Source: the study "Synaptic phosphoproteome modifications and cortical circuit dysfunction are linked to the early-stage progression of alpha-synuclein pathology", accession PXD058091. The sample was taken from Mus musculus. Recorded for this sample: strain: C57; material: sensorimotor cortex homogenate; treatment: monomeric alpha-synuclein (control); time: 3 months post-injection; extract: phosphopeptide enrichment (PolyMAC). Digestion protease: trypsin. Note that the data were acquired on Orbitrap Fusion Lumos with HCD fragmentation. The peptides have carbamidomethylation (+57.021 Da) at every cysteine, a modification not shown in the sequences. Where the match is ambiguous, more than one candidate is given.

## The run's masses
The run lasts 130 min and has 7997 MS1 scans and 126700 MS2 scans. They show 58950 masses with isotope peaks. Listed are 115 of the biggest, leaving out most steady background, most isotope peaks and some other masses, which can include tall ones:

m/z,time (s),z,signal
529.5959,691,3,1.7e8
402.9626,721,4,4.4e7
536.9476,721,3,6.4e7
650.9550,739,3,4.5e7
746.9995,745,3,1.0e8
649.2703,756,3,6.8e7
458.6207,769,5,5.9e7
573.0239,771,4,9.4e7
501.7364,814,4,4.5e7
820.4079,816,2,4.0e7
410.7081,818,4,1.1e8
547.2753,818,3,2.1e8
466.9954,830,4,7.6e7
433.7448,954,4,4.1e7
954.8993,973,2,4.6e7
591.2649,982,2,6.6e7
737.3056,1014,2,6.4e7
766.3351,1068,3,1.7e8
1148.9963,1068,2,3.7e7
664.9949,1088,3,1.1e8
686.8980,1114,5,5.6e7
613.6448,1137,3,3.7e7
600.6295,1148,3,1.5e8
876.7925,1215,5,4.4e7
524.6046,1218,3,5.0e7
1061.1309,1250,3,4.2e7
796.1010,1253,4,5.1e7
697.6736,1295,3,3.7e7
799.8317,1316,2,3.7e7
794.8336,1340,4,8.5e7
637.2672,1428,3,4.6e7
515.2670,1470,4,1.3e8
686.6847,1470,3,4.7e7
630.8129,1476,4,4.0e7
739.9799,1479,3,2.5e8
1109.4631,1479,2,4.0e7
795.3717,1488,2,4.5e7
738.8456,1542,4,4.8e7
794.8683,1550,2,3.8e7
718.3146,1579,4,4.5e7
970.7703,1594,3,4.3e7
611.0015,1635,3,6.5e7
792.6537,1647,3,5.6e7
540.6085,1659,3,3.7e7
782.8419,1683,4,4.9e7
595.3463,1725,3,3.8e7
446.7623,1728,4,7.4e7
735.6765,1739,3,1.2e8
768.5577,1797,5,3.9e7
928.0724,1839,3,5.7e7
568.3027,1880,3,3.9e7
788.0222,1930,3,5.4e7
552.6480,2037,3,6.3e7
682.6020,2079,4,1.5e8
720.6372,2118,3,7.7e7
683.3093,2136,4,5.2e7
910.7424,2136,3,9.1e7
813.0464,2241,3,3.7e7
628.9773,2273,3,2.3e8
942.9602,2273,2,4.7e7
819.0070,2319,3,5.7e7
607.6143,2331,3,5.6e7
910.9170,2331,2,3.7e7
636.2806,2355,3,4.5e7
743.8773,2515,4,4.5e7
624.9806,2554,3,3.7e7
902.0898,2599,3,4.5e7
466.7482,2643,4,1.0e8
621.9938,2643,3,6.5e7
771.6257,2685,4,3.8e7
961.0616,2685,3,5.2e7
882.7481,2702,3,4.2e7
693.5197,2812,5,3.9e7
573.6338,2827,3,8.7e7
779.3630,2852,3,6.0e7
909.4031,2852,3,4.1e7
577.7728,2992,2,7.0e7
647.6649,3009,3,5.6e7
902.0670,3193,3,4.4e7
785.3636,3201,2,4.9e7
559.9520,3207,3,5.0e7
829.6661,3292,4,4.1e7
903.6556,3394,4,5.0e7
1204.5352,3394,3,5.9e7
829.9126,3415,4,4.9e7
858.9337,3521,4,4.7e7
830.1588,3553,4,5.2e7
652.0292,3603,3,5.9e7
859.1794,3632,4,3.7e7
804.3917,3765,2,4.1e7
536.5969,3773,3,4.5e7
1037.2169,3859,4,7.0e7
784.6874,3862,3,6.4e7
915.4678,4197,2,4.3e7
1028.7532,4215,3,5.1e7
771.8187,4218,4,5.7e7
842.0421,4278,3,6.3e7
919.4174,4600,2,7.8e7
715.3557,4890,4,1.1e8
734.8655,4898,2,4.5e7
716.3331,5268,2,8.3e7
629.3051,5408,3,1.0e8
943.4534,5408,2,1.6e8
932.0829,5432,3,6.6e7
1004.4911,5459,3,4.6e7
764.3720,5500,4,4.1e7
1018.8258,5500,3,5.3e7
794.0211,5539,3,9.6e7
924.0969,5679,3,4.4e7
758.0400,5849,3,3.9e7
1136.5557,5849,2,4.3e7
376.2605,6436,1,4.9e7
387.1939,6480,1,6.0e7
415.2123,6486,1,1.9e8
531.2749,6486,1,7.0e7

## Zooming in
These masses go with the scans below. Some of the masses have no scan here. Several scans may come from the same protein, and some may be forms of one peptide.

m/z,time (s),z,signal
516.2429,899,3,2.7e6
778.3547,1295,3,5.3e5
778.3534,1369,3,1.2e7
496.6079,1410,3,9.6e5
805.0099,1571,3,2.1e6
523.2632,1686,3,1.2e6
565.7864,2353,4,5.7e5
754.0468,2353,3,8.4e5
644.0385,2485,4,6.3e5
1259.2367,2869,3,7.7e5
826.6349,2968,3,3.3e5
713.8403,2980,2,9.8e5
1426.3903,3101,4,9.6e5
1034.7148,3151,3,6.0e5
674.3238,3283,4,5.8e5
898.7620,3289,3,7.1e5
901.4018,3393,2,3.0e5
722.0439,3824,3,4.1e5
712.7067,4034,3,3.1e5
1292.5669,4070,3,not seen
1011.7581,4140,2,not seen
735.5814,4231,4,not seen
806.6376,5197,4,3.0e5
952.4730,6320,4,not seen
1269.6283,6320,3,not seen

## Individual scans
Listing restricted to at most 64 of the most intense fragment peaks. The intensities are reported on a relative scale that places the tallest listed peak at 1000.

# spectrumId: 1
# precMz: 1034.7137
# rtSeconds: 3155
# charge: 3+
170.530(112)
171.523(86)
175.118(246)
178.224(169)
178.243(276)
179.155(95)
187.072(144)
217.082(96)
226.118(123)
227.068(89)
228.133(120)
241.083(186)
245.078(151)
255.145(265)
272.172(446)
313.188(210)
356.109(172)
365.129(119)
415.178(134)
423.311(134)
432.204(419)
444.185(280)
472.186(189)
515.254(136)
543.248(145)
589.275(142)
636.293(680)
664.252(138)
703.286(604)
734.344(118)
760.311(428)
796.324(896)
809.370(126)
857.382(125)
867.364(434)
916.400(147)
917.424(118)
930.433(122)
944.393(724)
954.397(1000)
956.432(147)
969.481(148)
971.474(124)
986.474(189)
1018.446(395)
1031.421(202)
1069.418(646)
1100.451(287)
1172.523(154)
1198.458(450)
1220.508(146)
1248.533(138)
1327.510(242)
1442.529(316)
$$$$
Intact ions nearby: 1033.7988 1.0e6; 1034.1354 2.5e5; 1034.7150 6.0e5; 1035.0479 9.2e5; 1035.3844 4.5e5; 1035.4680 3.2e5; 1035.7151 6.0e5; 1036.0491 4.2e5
Fragment annotation: 175.12: y1, 187.07: internal-GE, 217.08: internal-ED-CO, 227.07: internal-ED-H2O, 245.08: internal-ED, 255.15: y2-NH3, 272.17: y2, 365.13: internal-CGF, 415.18: y3-NH3, 432.20: y3, 444.19: b4, 515.25: a5, 543.25: b5, 636.29: y5, 664.25: y11^2, 703.29: b6, 760.31: b7, 796.32: y6, 867.36: y7, 916.40: a9, 944.39: b9, 954.40: y8, 1031.42: b10, 1069.42: y9, 1100.45: b11-H3PO4, 1198.46: y10, 1327.51: y11, 1442.53: y12
Proposed peptide: DGDRVCGPSSS(ph)FGEEDEEDSACGFCPR [0.90] / DGDRVCGPSS(ph)SFGEEDEEDSACGFCPR [0.10]
The site of the modification is ambiguous.

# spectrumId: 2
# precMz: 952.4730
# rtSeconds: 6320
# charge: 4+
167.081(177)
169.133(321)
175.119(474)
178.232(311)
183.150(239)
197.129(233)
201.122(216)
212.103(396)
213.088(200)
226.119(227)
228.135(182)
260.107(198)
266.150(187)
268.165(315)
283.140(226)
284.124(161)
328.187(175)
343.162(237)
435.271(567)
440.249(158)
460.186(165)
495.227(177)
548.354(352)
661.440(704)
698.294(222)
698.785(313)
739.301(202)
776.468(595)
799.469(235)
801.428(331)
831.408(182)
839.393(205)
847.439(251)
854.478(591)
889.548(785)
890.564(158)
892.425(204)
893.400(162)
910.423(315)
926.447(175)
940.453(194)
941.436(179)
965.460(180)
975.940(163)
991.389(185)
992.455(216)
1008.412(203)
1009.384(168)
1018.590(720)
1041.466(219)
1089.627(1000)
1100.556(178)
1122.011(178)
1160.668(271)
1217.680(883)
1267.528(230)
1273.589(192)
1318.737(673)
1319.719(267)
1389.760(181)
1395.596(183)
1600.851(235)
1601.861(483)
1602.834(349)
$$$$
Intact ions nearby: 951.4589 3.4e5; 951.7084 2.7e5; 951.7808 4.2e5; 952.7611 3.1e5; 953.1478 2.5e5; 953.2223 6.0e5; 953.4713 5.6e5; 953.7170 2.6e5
Fragment annotation: 169.13: a2, 175.12: y1, 197.13: b2, 201.12: internal-SL, 212.10: internal-PN, 228.14: internal-QV, 260.11: internal-MQ, 268.17: b3, 283.14: internal-PNA, 328.19: internal-VLD, 343.16: internal-LDN, 435.27: y3, 440.25: b5, 548.35: y4, 661.44: y5, 776.47: y6, 839.39: b9-H3PO4, 889.55: y7, 910.42: b10-H3PO4, 991.39: b10-NH3, 1008.41: b10, 1018.59: y8, 1041.47: b11-H3PO4, 1089.63: y9, 1160.67: y10, 1217.68: y11, 1318.74: y12, 1389.76: y13, 1600.85: y15
Proposed peptide: PVAATNS(ph)ESAMQQVLDNLGSLPNATGAAELDLIFLR [0.75] / PVAATNSES(ph)AMQQVLDNLGSLPNATGAAELDLIFLR [0.15] / PVAAT(ph)NSESAMQQVLDNLGSLPNATGAAELDLIFLR [0.05]
The site of the modification is ambiguous.

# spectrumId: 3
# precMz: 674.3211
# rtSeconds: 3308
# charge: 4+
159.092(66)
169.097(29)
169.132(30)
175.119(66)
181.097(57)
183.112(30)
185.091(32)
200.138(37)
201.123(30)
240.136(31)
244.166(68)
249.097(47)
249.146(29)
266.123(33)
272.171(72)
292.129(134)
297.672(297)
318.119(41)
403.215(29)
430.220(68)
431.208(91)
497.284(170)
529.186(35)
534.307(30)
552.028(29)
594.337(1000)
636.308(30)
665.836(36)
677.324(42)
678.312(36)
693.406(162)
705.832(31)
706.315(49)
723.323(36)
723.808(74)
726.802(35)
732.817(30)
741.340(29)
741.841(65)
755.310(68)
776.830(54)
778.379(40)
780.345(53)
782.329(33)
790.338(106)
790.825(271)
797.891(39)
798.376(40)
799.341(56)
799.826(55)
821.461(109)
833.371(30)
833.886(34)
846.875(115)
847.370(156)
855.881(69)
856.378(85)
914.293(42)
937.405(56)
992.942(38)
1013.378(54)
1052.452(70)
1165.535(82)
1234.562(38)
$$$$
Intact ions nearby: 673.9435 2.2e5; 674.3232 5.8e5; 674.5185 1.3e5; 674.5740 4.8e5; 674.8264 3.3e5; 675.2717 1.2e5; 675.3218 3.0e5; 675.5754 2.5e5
Fragment annotation: 175.12: y1, 185.09: internal-PS, 249.10: b2-NH3, 249.15: y4^2, 266.12: b2, 272.17: y2, 292.13: internal-YQ, 297.67: y5^2, 497.28: y4, 529.19: b4-NH3, 594.34: y5, 693.41: y6, 726.80: b13-NH3^2, 755.31: b14-NH3^2, 790.34: b15-H2O^2, 790.83: b15-NH3^2, 799.34: b15^2, 821.46: y7, 846.88: b16-H2O^2, 847.37: b16-NH3^2, 855.88: b16^2, 856.38: b16^2 13C, 937.41: b17^2, 992.94: b18-NH3^2
Proposed peptide: QHS(ph)LPSSEHLGTDGALYQVPPQPR [0.55] / QHSLPSS(ph)EHLGTDGALYQVPPQPR [0.10] / QHSLPS(ph)SEHLGTDGALYQVPPQPR [0.10] / QHSLPSSEHLGT(ph)DGALYQVPPQPR [0.10]
The site of the modification is ambiguous.

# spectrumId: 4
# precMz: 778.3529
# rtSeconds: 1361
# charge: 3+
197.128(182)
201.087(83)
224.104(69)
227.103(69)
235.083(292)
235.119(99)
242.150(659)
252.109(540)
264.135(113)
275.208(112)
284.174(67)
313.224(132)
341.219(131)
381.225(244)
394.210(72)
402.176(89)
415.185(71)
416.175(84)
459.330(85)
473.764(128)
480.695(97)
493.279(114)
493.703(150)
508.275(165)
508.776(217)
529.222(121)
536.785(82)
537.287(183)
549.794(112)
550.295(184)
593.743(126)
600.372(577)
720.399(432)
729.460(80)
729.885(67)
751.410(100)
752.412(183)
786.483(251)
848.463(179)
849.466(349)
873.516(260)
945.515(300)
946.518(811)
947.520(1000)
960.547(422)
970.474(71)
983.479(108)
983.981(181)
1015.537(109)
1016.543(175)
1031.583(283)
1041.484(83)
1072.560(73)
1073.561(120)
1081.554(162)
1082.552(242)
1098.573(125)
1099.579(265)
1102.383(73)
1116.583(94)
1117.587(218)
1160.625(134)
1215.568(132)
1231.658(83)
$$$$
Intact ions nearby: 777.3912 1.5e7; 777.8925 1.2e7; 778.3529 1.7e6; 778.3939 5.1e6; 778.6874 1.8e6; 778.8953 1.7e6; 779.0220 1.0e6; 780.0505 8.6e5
Fragment annotation: 235.08: b2-NH3, 252.11: b2, 275.21: y2, 313.22: internal-ALK, 341.22: internal-GVAL, 459.33: y4, 729.46: y8, 786.48: y9, 873.52: y10, 960.55: y11, 1031.58: y12, 1102.38: b10, 1160.63: y13, 1231.66: y14
Proposed peptide: NHPGSDTS(ph)PEAEASSGGGGVALKK [0.60] / NHPGS(ph)DTSPEAEASSGGGGVALKK [0.20] / NHPGSDT(ph)SPEAEASSGGGGVALKK [0.10]
The site of the modification is ambiguous.

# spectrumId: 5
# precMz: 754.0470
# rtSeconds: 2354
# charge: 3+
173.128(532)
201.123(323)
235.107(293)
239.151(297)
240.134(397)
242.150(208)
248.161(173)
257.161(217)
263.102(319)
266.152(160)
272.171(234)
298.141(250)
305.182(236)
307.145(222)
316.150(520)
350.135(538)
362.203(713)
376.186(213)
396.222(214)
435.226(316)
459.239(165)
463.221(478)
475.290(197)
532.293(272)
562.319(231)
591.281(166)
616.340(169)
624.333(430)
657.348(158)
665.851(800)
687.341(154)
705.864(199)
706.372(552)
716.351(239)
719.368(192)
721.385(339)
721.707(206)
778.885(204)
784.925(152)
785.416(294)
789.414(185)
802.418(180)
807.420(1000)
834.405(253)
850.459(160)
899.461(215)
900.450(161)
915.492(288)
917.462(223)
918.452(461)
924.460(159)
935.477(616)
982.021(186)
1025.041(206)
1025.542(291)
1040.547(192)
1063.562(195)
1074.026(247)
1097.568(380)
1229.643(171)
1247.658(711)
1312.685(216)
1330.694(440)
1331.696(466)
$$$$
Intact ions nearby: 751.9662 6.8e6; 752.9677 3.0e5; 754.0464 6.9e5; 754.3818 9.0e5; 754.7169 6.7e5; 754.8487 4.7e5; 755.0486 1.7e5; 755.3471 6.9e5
Fragment annotation: 173.13: a2, 201.12: b2, 235.11: internal-DF-CO, 242.15: internal-LQ, 248.16: y2, 257.16: internal-QK, 263.10: internal-DF, 298.14: b3-H2O, 305.18: y3, 316.15: b3, 350.14: internal-SDF, 362.20: y4, 376.19: internal-DFL, 435.23: a4, 459.24: y10-H2O^2, 463.22: b4, 475.29: y5, 532.29: y11^2, 562.32: y6, 624.33: y13^2, 665.85: y14-H3PO4^2, 687.34: b6-NH3, 706.37: y8, 716.35: y20^3, 721.39: parent-H3PO4^3, 778.89: y15^2, 789.41: y9-H2O, 807.42: y9, 834.41: y16-NH3^2, 850.46: y17-H3PO4^2, 899.46: y17^2, 915.49: b8-H3PO4, 917.46: y10-H2O, 918.45: y10-NH3, 935.48: y10, 1025.04: y20-H3PO4^2, 1025.54: y20-H3PO4^2 13C, 1063.56: y11, 1074.03: y20^2, 1229.64: y13-H2O, 1247.66: y13, 1330.69: y14-H3PO4, 1331.70: y14-H3PO4 13C
Proposed peptide: ISDFLQKT(ph)PSKQTGSSIGGTK [0.99]

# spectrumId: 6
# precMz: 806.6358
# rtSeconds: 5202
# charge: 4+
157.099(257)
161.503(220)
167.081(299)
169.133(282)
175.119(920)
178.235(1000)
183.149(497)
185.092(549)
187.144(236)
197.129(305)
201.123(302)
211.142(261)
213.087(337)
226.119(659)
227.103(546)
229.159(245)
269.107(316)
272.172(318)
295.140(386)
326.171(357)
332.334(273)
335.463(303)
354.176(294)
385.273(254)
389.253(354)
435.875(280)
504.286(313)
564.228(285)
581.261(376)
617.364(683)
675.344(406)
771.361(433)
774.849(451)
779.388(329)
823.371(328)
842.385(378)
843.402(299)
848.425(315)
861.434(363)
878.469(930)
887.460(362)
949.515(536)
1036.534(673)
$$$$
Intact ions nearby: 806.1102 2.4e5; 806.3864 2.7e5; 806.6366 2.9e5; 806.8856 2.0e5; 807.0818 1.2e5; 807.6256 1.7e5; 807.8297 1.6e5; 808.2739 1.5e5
Fragment annotation: 175.12: y1, 213.09: b4-H2O^2, 269.11: b2, 326.17: internal-PEV, 389.25: y3, 504.29: y4, 617.36: y5, 842.39: b8, 861.43: y7-NH3, 878.47: y7, 949.52: y8, 1036.53: y9
Proposed peptide: MHSSVTQATQTS(ph)PEVPLPSQSANFLDITR with an M+1 precursor [0.60] / MHSSVTQATQT(ph)SPEVPLPSQSANFLDITR with an M+1 precursor [0.10] / MHSSVTQATQTSPEVPLPS(ph)QSANFLDITR with an M+1 precursor [0.05] / MHSSVTQAT(ph)QTSPEVPLPSQSANFLDITR with an M+1 precursor [0.05]
The site of the modification is ambiguous.

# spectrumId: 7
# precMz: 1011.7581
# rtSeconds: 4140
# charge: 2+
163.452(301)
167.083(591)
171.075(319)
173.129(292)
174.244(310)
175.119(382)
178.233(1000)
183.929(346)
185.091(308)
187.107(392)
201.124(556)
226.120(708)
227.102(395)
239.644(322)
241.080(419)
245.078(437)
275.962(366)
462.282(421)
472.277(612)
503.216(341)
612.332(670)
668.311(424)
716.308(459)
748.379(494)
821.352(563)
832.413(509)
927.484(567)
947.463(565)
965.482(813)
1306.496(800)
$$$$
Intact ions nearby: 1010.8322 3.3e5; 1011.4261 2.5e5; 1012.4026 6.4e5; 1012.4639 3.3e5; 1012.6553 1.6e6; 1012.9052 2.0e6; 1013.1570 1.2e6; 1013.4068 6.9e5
Fragment annotation: none made
Proposed peptide: no confident match

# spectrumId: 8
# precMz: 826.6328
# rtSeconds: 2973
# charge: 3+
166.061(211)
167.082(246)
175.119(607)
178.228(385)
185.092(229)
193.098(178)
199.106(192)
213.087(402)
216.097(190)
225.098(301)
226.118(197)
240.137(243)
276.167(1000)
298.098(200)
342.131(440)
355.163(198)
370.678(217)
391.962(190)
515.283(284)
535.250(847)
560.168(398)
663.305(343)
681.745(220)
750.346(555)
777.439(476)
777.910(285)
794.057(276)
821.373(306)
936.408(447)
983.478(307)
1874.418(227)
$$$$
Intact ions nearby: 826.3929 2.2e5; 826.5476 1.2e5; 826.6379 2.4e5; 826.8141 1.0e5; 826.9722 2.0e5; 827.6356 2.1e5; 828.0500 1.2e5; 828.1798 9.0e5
Fragment annotation: 175.12: y1, 276.17: y2, 342.13: internal-PDE, 535.25: y5, 663.31: y6, 750.35: y7, 821.37: y8, 936.41: y9
Proposed peptide: (pyro)-QS(ph)PDEFCHSDFEDASQGSDTR [0.65] / (pyro)-QSPDEFCHS(ph)DFEDASQGSDTR [0.25]
The site of the modification is ambiguous.

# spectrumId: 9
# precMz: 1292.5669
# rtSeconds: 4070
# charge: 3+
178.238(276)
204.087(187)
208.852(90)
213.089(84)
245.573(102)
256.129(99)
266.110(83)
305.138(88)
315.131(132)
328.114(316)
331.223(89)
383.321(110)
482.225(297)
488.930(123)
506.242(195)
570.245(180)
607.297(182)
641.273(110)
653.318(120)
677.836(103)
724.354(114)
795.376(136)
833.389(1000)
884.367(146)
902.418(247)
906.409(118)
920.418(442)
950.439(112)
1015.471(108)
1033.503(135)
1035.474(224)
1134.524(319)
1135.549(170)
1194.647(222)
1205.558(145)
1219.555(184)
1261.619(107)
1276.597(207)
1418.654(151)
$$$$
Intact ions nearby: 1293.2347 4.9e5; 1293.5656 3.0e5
Fragment annotation: 256.13: b3, 328.11: internal-PDD, 482.23: b5, 506.24: y4, 607.30: y5, 641.27: internal-PDDLEA, 833.39: y7, 902.42: y8-H2O, 906.41: b9, 920.42: y8, 1033.50: y9, 1035.47: b10, 1134.52: b11, 1205.56: b12, 1219.56: y11, 1276.60: b13, 1418.65: y13
Proposed peptide: APSPEPPTEEVAAETNST(ph)PDDLEAQDALSPETTEEK [0.60] / APSPEPPTEEVAAETNS(ph)TPDDLEAQDALSPETTEEK [0.20] / APSPEPPTEEVAAET(ph)NSTPDDLEAQDALSPETTEEK [0.10]
The site of the modification is ambiguous.

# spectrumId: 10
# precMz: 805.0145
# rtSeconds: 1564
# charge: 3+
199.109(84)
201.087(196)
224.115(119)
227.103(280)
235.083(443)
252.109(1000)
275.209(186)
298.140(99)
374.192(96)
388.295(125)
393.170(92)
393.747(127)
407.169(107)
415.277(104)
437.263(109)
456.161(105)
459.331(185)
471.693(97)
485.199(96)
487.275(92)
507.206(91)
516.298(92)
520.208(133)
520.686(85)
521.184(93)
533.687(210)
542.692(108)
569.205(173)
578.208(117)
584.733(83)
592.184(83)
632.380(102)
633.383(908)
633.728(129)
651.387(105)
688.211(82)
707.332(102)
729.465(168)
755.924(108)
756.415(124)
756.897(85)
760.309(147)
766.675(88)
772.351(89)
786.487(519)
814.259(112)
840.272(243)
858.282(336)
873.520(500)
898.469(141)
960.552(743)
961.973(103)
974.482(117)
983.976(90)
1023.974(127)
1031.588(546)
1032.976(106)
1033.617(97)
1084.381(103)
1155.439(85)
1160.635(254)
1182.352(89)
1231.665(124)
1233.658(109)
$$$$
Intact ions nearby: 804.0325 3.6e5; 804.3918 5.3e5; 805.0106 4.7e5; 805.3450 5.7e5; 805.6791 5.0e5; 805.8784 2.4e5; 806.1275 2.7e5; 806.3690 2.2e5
Fragment annotation: 199.11: internal-PE-CO, 201.09: internal-EA, 224.12: a2, 227.10: internal-PE, 235.08: b2-NH3, 252.11: b2, 275.21: y2, 298.14: internal-PEA, 388.30: y3, 393.75: y9^2, 437.26: y10^2, 459.33: y4, 516.30: y12^2, 542.69: b10-H3PO4^2, 578.21: b11-H3PO4^2, 688.21: b6, 729.47: y8, 772.35: parent-H3PO4^3, 786.49: y9, 858.28: b8-H3PO4, 873.52: y10, 960.55: y11, 1031.59: y12, 1084.38: b10-H3PO4, 1160.64: y13, 1182.35: b10, 1231.67: y14
Proposed peptide: NHPGS(ph)DTS(ph)PEAEASSGGGGVALKK [0.70] / NHPGS(ph)DT(ph)SPEAEASSGGGGVALKK [0.15] / NHPGSDT(ph)S(ph)PEAEASSGGGGVALKK [0.05]
The site of the modification is ambiguous.

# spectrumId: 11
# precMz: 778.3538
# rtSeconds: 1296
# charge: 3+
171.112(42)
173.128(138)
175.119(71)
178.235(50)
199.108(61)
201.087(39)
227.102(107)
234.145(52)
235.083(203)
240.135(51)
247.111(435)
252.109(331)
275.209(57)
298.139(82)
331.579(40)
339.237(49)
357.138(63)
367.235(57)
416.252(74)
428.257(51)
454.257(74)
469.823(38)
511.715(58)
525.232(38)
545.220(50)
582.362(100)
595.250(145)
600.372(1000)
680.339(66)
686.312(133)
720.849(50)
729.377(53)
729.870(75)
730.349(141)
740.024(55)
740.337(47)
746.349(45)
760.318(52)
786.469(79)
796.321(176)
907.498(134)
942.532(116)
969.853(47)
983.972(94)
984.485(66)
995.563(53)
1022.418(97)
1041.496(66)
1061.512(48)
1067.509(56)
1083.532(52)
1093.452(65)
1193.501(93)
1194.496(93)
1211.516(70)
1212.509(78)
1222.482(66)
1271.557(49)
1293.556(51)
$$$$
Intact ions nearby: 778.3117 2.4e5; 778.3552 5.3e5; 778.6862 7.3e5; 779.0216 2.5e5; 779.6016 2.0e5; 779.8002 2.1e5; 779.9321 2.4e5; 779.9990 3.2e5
Fragment annotation: 235.08: b2-NH3, 247.11: b5^2, 252.11: b2, 275.21: y2, 298.14: internal-PEA, 357.14: internal-PGSD, 428.26: y10-H3PO4^2, 511.72: b10^2, 545.22: internal-PGSDTS, 720.85: y15^2, 740.34: y23^3, 786.47: y9, 796.32: b8, 942.53: y11-H3PO4, 1022.42: b10, 1093.45: b11, 1194.50: a12, 1222.48: b12, 1293.56: b13
Proposed peptide: NHPGSDTSPEAEASS(ph)GGGGVALKK [0.75] / NHPGSDTSPEAEAS(ph)SGGGGVALKK [0.15]
The site of the modification is ambiguous.

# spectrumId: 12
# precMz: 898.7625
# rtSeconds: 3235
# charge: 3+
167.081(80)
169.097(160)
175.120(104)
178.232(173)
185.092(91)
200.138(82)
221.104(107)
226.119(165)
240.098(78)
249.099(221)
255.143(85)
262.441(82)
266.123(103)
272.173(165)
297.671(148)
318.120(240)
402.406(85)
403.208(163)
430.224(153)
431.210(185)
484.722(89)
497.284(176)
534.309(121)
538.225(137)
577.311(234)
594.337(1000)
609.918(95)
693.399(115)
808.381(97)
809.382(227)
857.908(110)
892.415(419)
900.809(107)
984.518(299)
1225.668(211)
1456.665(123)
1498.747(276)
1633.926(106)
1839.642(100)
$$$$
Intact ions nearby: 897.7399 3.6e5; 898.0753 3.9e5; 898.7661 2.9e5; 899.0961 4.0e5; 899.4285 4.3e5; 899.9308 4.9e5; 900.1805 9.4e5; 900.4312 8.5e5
Fragment annotation: 167.08: internal-PS-H2O, 175.12: y1, 185.09: internal-PS, 226.12: internal-PQ, 249.10: b2-NH3, 255.14: y2-NH3, 266.12: b2, 272.17: y2, 297.67: y5^2, 497.28: y4, 538.23: internal-PSSEH, 577.31: y5-NH3, 594.34: y5, 693.40: y6, 984.52: y8, 1225.67: y11, 1498.75: y14
Proposed peptide: QHS(ph)LPSSEHLGTDGALYQVPPQPR [0.40] / QHSLPS(ph)SEHLGTDGALYQVPPQPR [0.25] / QHSLPSS(ph)EHLGTDGALYQVPPQPR [0.25]
The site of the modification is ambiguous.

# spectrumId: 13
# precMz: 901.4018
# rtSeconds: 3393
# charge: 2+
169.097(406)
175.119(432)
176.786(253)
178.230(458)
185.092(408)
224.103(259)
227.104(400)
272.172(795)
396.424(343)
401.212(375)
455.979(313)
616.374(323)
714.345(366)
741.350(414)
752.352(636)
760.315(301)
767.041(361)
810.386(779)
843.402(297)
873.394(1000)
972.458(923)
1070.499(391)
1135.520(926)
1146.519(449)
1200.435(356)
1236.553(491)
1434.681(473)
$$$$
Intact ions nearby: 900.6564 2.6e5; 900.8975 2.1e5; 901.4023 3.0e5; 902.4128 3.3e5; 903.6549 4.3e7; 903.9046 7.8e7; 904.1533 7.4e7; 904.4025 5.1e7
Fragment annotation: 175.12: y1, 227.10: internal-EP, 272.17: y2, 401.21: y3, 752.35: y13-H3PO4^2, 760.32: y6, 873.39: y7, 972.46: y8, 1135.52: y9, 1236.55: y10, 1434.68: y12
Proposed peptide: VTS(ph)PTTYVLDEDEPR [0.98]

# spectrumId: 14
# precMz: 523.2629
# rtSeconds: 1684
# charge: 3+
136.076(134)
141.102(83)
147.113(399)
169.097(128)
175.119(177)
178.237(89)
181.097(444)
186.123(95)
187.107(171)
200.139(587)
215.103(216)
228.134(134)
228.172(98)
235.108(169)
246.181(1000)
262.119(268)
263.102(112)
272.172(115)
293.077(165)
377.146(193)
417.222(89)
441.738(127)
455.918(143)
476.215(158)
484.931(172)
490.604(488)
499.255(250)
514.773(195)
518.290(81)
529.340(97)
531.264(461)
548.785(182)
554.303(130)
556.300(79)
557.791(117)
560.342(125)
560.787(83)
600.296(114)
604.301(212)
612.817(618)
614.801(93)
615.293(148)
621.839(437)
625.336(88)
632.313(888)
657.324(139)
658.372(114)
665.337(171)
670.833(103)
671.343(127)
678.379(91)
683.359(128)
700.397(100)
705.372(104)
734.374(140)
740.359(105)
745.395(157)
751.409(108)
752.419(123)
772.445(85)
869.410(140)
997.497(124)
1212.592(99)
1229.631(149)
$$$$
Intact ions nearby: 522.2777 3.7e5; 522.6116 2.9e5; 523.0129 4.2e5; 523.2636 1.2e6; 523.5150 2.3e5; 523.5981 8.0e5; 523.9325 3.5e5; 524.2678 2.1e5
Fragment annotation: 147.11: y1, 200.14: a2, 228.13: b2, 228.17: y2-H2O, 246.18: y2, 490.60: parent-H3PO4^3, 557.79: y11-H3PO4^2, 560.34: y5, 600.30: b5, 604.30: b11^2, 612.82: b12-H3PO4^2, 621.84: y12-H3PO4^2, 657.32: b6, 670.83: y12^2, 678.38: y13-H3PO4^2, 700.40: y7-H3PO4
Proposed peptide: NLKEDGIS(ph)AAKDVK [0.99]

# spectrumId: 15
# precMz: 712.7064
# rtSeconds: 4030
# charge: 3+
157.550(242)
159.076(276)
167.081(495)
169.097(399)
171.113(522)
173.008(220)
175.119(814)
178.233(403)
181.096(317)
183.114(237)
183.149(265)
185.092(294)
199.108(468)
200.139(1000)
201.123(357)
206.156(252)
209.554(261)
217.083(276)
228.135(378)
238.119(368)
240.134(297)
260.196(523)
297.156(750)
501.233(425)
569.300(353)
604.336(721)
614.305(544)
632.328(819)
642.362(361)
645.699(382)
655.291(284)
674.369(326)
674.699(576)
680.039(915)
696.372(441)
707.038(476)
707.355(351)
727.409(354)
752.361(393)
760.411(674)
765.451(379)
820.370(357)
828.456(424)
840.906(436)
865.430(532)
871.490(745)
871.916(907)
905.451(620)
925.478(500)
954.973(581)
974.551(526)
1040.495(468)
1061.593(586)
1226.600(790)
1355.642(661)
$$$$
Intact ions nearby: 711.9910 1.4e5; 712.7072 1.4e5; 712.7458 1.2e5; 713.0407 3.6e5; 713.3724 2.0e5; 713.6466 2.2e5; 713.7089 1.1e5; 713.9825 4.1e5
Fragment annotation: 200.14: a2, 228.14: b2, 260.20: y2, 297.16: b3-H3PO4, 614.31: y6-H2O, 632.33: y6, 680.04: parent-H3PO4^3, 707.04: parent-NH3^3, 760.41: y7, 765.45: y14^2, 865.43: b16-H2O^2, 871.49: y16^2, 954.97: y17^2, 974.55: y9, 1061.59: y10
Proposed peptide: NLS(ph)PDKINLSTLKGEGELK [0.90]

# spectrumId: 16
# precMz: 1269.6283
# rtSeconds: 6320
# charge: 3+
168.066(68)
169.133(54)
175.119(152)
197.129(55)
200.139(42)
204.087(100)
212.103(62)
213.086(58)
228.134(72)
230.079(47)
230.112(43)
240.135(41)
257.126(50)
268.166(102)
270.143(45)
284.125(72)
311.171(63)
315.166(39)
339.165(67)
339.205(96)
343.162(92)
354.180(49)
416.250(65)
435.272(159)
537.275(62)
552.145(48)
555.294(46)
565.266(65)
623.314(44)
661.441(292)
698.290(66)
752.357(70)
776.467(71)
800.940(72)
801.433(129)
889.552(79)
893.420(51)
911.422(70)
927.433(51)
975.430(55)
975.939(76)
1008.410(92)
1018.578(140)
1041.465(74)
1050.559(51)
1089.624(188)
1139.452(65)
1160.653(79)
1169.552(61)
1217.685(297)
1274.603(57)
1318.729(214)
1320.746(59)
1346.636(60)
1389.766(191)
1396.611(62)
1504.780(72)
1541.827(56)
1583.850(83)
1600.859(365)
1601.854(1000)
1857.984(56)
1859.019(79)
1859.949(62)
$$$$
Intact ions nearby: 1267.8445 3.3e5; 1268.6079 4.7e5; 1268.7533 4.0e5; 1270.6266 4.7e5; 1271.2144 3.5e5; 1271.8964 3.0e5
Fragment annotation: 169.13: a2, 175.12: y1, 197.13: b2, 200.14: internal-QV-CO, 212.10: internal-PN, 228.13: internal-QV, 230.08: internal-DN, 230.11: internal-ATG, 257.13: internal-QQ, 268.17: b3, 339.21: b4, 343.16: internal-LDN, 435.27: y3, 537.28: b6-NH3, 623.31: b7-H3PO4, 661.44: y5, 752.36: b8-H3PO4, 776.47: y6, 800.94: y15^2, 889.55: y7, 1008.41: b10, 1018.58: y8, 1041.47: b11-H3PO4, 1089.62: y9, 1139.45: b11, 1160.65: y10, 1217.69: y11, 1318.73: y12, 1389.77: y13, 1583.85: y15-NH3, 1600.86: y15, 1857.98: y18
Proposed peptide: PVAATNS(ph)ESAMQQVLDNLGSLPNATGAAELDLIFLR [0.50] / PVAAT(ph)NSESAMQQVLDNLGSLPNATGAAELDLIFLR [0.25] / PVAATNSES(ph)AMQQVLDNLGSLPNATGAAELDLIFLR [0.20]
The site of the modification is ambiguous.

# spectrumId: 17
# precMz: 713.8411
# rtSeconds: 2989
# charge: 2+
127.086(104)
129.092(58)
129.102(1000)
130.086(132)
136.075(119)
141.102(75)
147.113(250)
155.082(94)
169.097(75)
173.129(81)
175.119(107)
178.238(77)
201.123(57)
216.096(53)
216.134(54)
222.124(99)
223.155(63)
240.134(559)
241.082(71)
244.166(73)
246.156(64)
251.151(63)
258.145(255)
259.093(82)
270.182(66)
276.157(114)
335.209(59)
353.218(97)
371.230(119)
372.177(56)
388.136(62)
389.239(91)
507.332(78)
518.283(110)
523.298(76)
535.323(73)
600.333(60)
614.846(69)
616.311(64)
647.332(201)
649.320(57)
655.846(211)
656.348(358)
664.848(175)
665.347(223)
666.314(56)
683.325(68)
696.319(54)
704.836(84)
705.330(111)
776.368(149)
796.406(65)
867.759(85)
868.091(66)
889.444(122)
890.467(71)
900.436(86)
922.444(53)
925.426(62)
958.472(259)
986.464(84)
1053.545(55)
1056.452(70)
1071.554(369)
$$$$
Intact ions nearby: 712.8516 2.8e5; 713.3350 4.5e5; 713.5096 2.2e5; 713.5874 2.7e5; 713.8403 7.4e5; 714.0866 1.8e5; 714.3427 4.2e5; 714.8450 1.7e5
Fragment annotation: 129.10: y1-H2O, 130.09: y1-NH3, 147.11: y1, 240.13: b2-H2O, 241.08: internal-EE-H2O, 258.15: b2, 259.09: internal-EE, 276.16: y2, 353.22: b3-H2O, 371.23: b3, 372.18: internal-IEE, 388.14: internal-EEE, 389.24: y3, 518.28: y4, 600.33: y10-H3PO4^2, 647.33: y5, 649.32: y10^2, 664.85: parent-H3PO4^2, 665.35: parent-H3PO4^2 13C, 704.84: parent-H2O^2, 705.33: parent-NH3^2, 776.37: y6, 889.44: y7, 958.47: y8-H3PO4, 1053.55: b9-H3PO4, 1056.45: y8, 1071.55: y9-H3PO4
Proposed peptide: EKLS(ph)IEEELEK [0.99]

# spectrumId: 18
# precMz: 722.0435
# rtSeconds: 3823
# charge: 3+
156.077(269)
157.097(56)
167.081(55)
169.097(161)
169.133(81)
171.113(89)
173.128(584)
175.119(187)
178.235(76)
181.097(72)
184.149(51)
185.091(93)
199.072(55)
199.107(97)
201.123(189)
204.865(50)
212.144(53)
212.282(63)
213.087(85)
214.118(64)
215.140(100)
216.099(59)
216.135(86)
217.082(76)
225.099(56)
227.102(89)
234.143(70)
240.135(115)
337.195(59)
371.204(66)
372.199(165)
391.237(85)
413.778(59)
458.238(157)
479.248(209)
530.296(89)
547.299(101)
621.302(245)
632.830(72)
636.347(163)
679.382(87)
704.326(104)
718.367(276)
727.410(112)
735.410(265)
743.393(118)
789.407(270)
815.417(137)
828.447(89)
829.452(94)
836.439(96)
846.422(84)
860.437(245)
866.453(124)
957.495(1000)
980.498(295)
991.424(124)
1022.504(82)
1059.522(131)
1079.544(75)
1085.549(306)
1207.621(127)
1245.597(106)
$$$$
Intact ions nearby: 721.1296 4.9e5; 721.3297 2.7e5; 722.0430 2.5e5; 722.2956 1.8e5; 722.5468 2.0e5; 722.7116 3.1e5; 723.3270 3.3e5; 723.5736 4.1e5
Fragment annotation: 157.10: internal-VG, 169.10: internal-AP, 171.11: internal-GL, 173.13: internal-TV-CO, 175.12: y1, 201.12: internal-TV, 214.12: internal-NV, 240.14: internal-APA, 479.25: y10^2, 530.30: y5, 547.30: b6-H2O, 636.35: b7, 718.37: y7, 735.41: b8, 743.39: b17-H2O^2, 789.41: y8, 860.44: y9, 866.45: b9, 957.50: y10, 980.50: b10, 1085.55: y12, 1207.62: b13
Proposed peptide: GGLHTVAVMNVGAPAAGMNAAVR [0.99]

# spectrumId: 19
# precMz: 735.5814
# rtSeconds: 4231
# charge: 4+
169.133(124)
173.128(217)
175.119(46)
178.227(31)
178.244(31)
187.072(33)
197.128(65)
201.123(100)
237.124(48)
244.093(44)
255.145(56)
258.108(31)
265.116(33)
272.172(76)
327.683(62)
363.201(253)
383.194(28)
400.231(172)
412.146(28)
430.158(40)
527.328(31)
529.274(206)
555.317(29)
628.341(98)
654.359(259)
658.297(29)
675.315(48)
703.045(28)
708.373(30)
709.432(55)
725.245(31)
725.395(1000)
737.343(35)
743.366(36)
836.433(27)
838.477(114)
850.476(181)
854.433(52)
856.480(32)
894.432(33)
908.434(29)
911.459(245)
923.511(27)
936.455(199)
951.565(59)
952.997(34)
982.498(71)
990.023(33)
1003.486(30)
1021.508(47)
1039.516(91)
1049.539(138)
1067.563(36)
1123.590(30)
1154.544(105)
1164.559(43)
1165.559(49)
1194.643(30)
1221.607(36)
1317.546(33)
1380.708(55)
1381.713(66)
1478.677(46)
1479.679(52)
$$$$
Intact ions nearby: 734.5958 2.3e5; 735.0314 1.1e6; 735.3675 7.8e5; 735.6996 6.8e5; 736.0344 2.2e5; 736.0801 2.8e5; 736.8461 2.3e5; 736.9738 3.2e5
Fragment annotation: 175.12: y1, 237.12: a2, 265.12: b2, 327.68: y6^2, 654.36: y6, 850.48: y8, 1317.55: b12-H3PO4
Proposed peptide: TYET(ph)PPPS(ph)PGLDPTFSNQPVPPDAVR [0.40] / TYET(ph)PPPSPGLDPTFS(ph)NQPVPPDAVR [0.05]
The site of the modification is ambiguous.

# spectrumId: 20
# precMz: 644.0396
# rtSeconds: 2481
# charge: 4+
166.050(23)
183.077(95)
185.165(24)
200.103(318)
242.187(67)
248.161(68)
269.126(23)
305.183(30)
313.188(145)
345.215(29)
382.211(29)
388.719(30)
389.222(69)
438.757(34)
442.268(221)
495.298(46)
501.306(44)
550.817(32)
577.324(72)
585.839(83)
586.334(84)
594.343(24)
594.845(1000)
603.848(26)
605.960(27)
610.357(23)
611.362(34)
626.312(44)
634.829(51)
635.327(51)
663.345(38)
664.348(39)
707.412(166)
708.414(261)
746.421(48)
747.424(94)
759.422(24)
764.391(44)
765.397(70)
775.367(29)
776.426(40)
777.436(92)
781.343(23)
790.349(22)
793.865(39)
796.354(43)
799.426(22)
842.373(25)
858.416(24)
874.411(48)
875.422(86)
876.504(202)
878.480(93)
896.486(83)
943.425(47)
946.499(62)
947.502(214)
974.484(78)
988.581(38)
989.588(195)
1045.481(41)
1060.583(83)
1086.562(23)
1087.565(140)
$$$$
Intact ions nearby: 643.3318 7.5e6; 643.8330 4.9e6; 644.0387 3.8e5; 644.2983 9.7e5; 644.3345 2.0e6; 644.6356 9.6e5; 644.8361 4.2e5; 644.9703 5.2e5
Fragment annotation: 305.18: y3, 501.31: y5, 790.35: b15-H3PO4^2, 799.43: y8, 878.48: y9-H2O, 896.49: y9
Proposed peptide: DGSTRLS(ph)LDDDGNHNPPSNPVTGK [0.35] / DGS(ph)TRLSLDDDGNHNPPSNPVTGK [0.15] / DGST(ph)RLSLDDDGNHNPPSNPVTGK [0.05]
The site of the modification is ambiguous.

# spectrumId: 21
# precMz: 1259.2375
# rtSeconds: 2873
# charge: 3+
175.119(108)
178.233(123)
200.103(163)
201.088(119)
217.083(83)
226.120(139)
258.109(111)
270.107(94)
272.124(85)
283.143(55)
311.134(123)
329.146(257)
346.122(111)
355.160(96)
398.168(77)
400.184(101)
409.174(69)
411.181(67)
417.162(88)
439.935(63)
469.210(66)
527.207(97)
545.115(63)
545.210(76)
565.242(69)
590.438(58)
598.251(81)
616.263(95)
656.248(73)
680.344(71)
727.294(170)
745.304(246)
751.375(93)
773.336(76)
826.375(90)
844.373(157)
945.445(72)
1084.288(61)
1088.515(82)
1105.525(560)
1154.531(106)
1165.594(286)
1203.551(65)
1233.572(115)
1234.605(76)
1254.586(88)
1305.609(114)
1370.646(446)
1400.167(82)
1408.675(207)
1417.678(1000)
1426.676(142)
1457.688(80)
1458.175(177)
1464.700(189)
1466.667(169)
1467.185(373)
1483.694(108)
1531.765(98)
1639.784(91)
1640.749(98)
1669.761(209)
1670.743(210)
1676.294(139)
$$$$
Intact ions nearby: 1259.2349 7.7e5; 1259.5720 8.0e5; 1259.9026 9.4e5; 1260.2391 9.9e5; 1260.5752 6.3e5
Fragment annotation: 175.12: y1, 200.10: b3, 201.09: internal-AE, 217.08: internal-SE, 226.12: y3^2, 258.11: internal-QE, 272.12: internal-AEA, 311.13: b4-H2O, 329.15: b4, 355.16: internal-PQE, 400.18: b5, 417.16: internal-EASE, 469.21: b6-H2O, 565.24: internal-PSDHQ, 598.25: b7-H2O, 616.26: b7, 680.34: y5, 727.29: b8-H2O, 745.30: b8, 751.38: y6, 826.38: y14-H2O^2, 844.37: b9, 1088.52: y9-NH3, 1105.53: y9, 1154.53: b24-H3PO4^2, 1233.57: y10, 1254.59: y23-H3PO4^2, 1370.65: b14, 1417.68: y26-H3PO4^2, 1457.69: b15, 1458.18: y26-NH3^2, 1466.67: y26^2, 1639.78: y30-H3PO4^2, 1669.76: y14
Proposed peptide: AGAEASEEVPQTSLSSARPGT(ph)PSDHQPQEATQFER [0.50] / AGAEASEEVPQTSLSS(ph)ARPGTPSDHQPQEATQFER [0.20] / AGAEASEEVPQTSLS(ph)SARPGTPSDHQPQEATQFER [0.15] / AGAEASEEVPQTS(ph)LSSARPGTPSDHQPQEATQFER [0.05]
The site of the modification is ambiguous.

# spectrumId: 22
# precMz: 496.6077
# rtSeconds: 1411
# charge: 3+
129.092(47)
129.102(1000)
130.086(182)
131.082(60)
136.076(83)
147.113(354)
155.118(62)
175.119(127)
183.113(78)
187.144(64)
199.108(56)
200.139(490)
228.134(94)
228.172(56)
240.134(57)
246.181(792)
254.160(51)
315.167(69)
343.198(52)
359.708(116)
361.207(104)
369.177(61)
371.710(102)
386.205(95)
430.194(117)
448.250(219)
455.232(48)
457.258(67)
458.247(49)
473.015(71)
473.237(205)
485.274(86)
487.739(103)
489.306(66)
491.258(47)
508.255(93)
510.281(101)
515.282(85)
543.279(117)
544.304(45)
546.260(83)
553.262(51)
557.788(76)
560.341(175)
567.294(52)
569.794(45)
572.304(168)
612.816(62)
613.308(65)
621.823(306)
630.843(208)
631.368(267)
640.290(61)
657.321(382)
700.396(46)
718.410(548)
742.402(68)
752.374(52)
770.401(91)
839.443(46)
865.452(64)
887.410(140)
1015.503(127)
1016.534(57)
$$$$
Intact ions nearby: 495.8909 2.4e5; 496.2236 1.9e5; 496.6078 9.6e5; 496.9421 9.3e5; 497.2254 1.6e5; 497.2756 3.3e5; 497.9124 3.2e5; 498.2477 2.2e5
Relative to scan 14, this peptide measures about 79.97 Da lighter. The peaks in common include that scan's b2, b6, y1, y2 and y5. Moved by the same mass, divided by the ion's charge: that scan's y12^2 to 630.84.
Fragment annotation: 129.10: y1-H2O, 130.09: y1-NH3, 147.11: y1, 200.14: a2, 228.13: b2, 228.17: y2-H2O, 246.18: y2, 315.17: internal-AKD, 343.20: y3-H2O, 359.71: y7^2, 361.21: y3, 386.21: internal-AAKD, 430.19: internal-KEDG, 485.27: b4, 489.31: y4, 491.26: b10-H2O^2, 557.79: y11-H2O^2, 560.34: y5, 612.82: b12-H2O^2, 613.31: b12-NH3^2, 621.82: b12^2, 630.84: y12^2, 640.29: b6-NH3, 657.32: b6, 700.40: y7-H2O, 718.41: y7, 770.40: b7
Proposed peptide: NLKEDGISAAKDVK [0.99]

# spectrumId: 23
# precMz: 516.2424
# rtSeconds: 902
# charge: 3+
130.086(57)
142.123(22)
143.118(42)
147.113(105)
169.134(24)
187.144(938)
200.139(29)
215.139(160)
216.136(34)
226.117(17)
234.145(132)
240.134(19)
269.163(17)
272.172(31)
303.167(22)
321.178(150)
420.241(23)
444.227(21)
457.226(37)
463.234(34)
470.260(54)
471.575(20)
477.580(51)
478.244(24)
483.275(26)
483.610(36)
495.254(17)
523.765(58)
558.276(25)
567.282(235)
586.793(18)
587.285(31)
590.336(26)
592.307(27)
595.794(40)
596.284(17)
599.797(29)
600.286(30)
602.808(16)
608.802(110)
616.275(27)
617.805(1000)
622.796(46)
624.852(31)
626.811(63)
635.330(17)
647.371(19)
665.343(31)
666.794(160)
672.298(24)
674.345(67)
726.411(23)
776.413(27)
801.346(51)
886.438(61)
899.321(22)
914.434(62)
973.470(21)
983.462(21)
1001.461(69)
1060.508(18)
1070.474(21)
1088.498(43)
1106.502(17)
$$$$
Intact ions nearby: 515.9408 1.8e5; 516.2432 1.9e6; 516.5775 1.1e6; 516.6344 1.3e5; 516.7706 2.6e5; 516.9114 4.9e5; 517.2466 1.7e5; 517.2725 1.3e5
Fragment annotation: 130.09: y1-NH3, 147.11: y1, 187.14: a2, 215.14: b2, 216.14: y2-H2O, 234.15: y2, 303.17: y3-H2O, 321.18: y3, 495.25: y9-H3PO4^2, 523.77: y10-H3PO4^2, 567.28: y11-H3PO4^2, 616.28: y11^2, 617.81: y12-H3PO4^2, 666.79: y12^2, 674.35: y13-H3PO4^2
Proposed peptide: TLTSGS(ph)RESNISSK [0.65] / TLTSGSRES(ph)NISSK [0.30]
The site of the modification is ambiguous.

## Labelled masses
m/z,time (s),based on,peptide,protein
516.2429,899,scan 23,TLTSGS(ph)RESNISSK (site uncertain),Kctd16
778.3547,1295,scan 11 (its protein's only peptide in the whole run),NHPGSDTSPEAEASS(ph)GGGGVALKK (site uncertain),Slc7a8 (rests on one peptide)
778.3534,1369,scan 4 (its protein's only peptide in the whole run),NHPGSDTS(ph)PEAEASSGGGGVALKK (site uncertain),Slc7a8 (rests on one peptide)
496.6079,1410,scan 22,NLKEDGISAAKDVK,Gnao1
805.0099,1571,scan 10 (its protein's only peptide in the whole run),NHPGS(ph)DTS(ph)PEAEASSGGGGVALKK (site uncertain),Slc7a8 (rests on one peptide)
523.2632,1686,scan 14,NLKEDGIS(ph)AAKDVK,Gnao1
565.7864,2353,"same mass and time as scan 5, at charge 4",ISDFLQKT(ph)PSKQTGSSIGGTK,Tbc1d9b
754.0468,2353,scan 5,ISDFLQKT(ph)PSKQTGSSIGGTK,Tbc1d9b
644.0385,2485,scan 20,DGSTRLS(ph)LDDDGNHNPPSNPVTGK (only a guess),"Bltp3b, if the peptide is right"
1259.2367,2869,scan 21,AGAEASEEVPQTSLSSARPGT(ph)PSDHQPQEATQFER (site uncertain),Gigyf2
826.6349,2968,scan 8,(pyro)-QS(ph)PDEFCHSDFEDASQGSDTR (site uncertain),Kctd16
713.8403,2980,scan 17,EKLS(ph)IEEELEK,Kctd16
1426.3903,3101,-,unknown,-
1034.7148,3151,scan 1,DGDRVCGPSSS(ph)FGEEDEEDSACGFCPR (site uncertain),Ddhd1
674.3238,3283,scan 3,QHS(ph)LPSSEHLGTDGALYQVPPQPR (site uncertain),Nckipsd
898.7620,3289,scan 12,QHS(ph)LPSSEHLGTDGALYQVPPQPR (site uncertain),Nckipsd
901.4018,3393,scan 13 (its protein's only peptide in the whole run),VTS(ph)PTTYVLDEDEPR,Agtpbp1 (rests on one peptide)
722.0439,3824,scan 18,GGLHTVAVMNVGAPAAGMNAAVR,Pfkm
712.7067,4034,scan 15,NLS(ph)PDKINLSTLKGEGELK,Bltp3b
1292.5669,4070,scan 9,APSPEPPTEEVAAETNST(ph)PDDLEAQDALSPETTEEK (site uncertain),Nckipsd
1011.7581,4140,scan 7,unknown,-
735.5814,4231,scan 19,TYET(ph)PPPS(ph)PGLDPTFSNQPVPPDAVR (only a guess),"Mpp2, if the peptide is right"
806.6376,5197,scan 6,MHSSVTQATQTS(ph)PEVPLPSQSANFLDITR with an M+1 precursor (site uncertain),Bltp3b
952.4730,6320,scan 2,PVAATNS(ph)ESAMQQVLDNLGSLPNATGAAELDLIFLR (site uncertain),Mpp2
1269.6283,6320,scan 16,PVAATNS(ph)ESAMQQVLDNLGSLPNATGAAELDLIFLR (site uncertain),Mpp2

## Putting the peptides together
- Scans 3, 9 and 12: 2 peptides of NCK-interacting protein with SH3 domain (Nckipsd, Q9ESJ4). These scans cover residues 145-168 and 258-293 of its 714 residues.
- Scans 6 and 15: 2 peptides of Bridge-like lipid transfer protein family member 3B (Bltp3b, A2RSJ4). These scans cover residues 19-37 and 1389-1417 of its 1457 residues. Scan 20 may belong here too.
- Scans 8, 17 and 23: 3 peptides of BTB/POZ domain-containing protein KCTD16 (Kctd16, Q5DTY9). These scans cover residues 129-149, 367-380 and 386-396 of its 427 residues.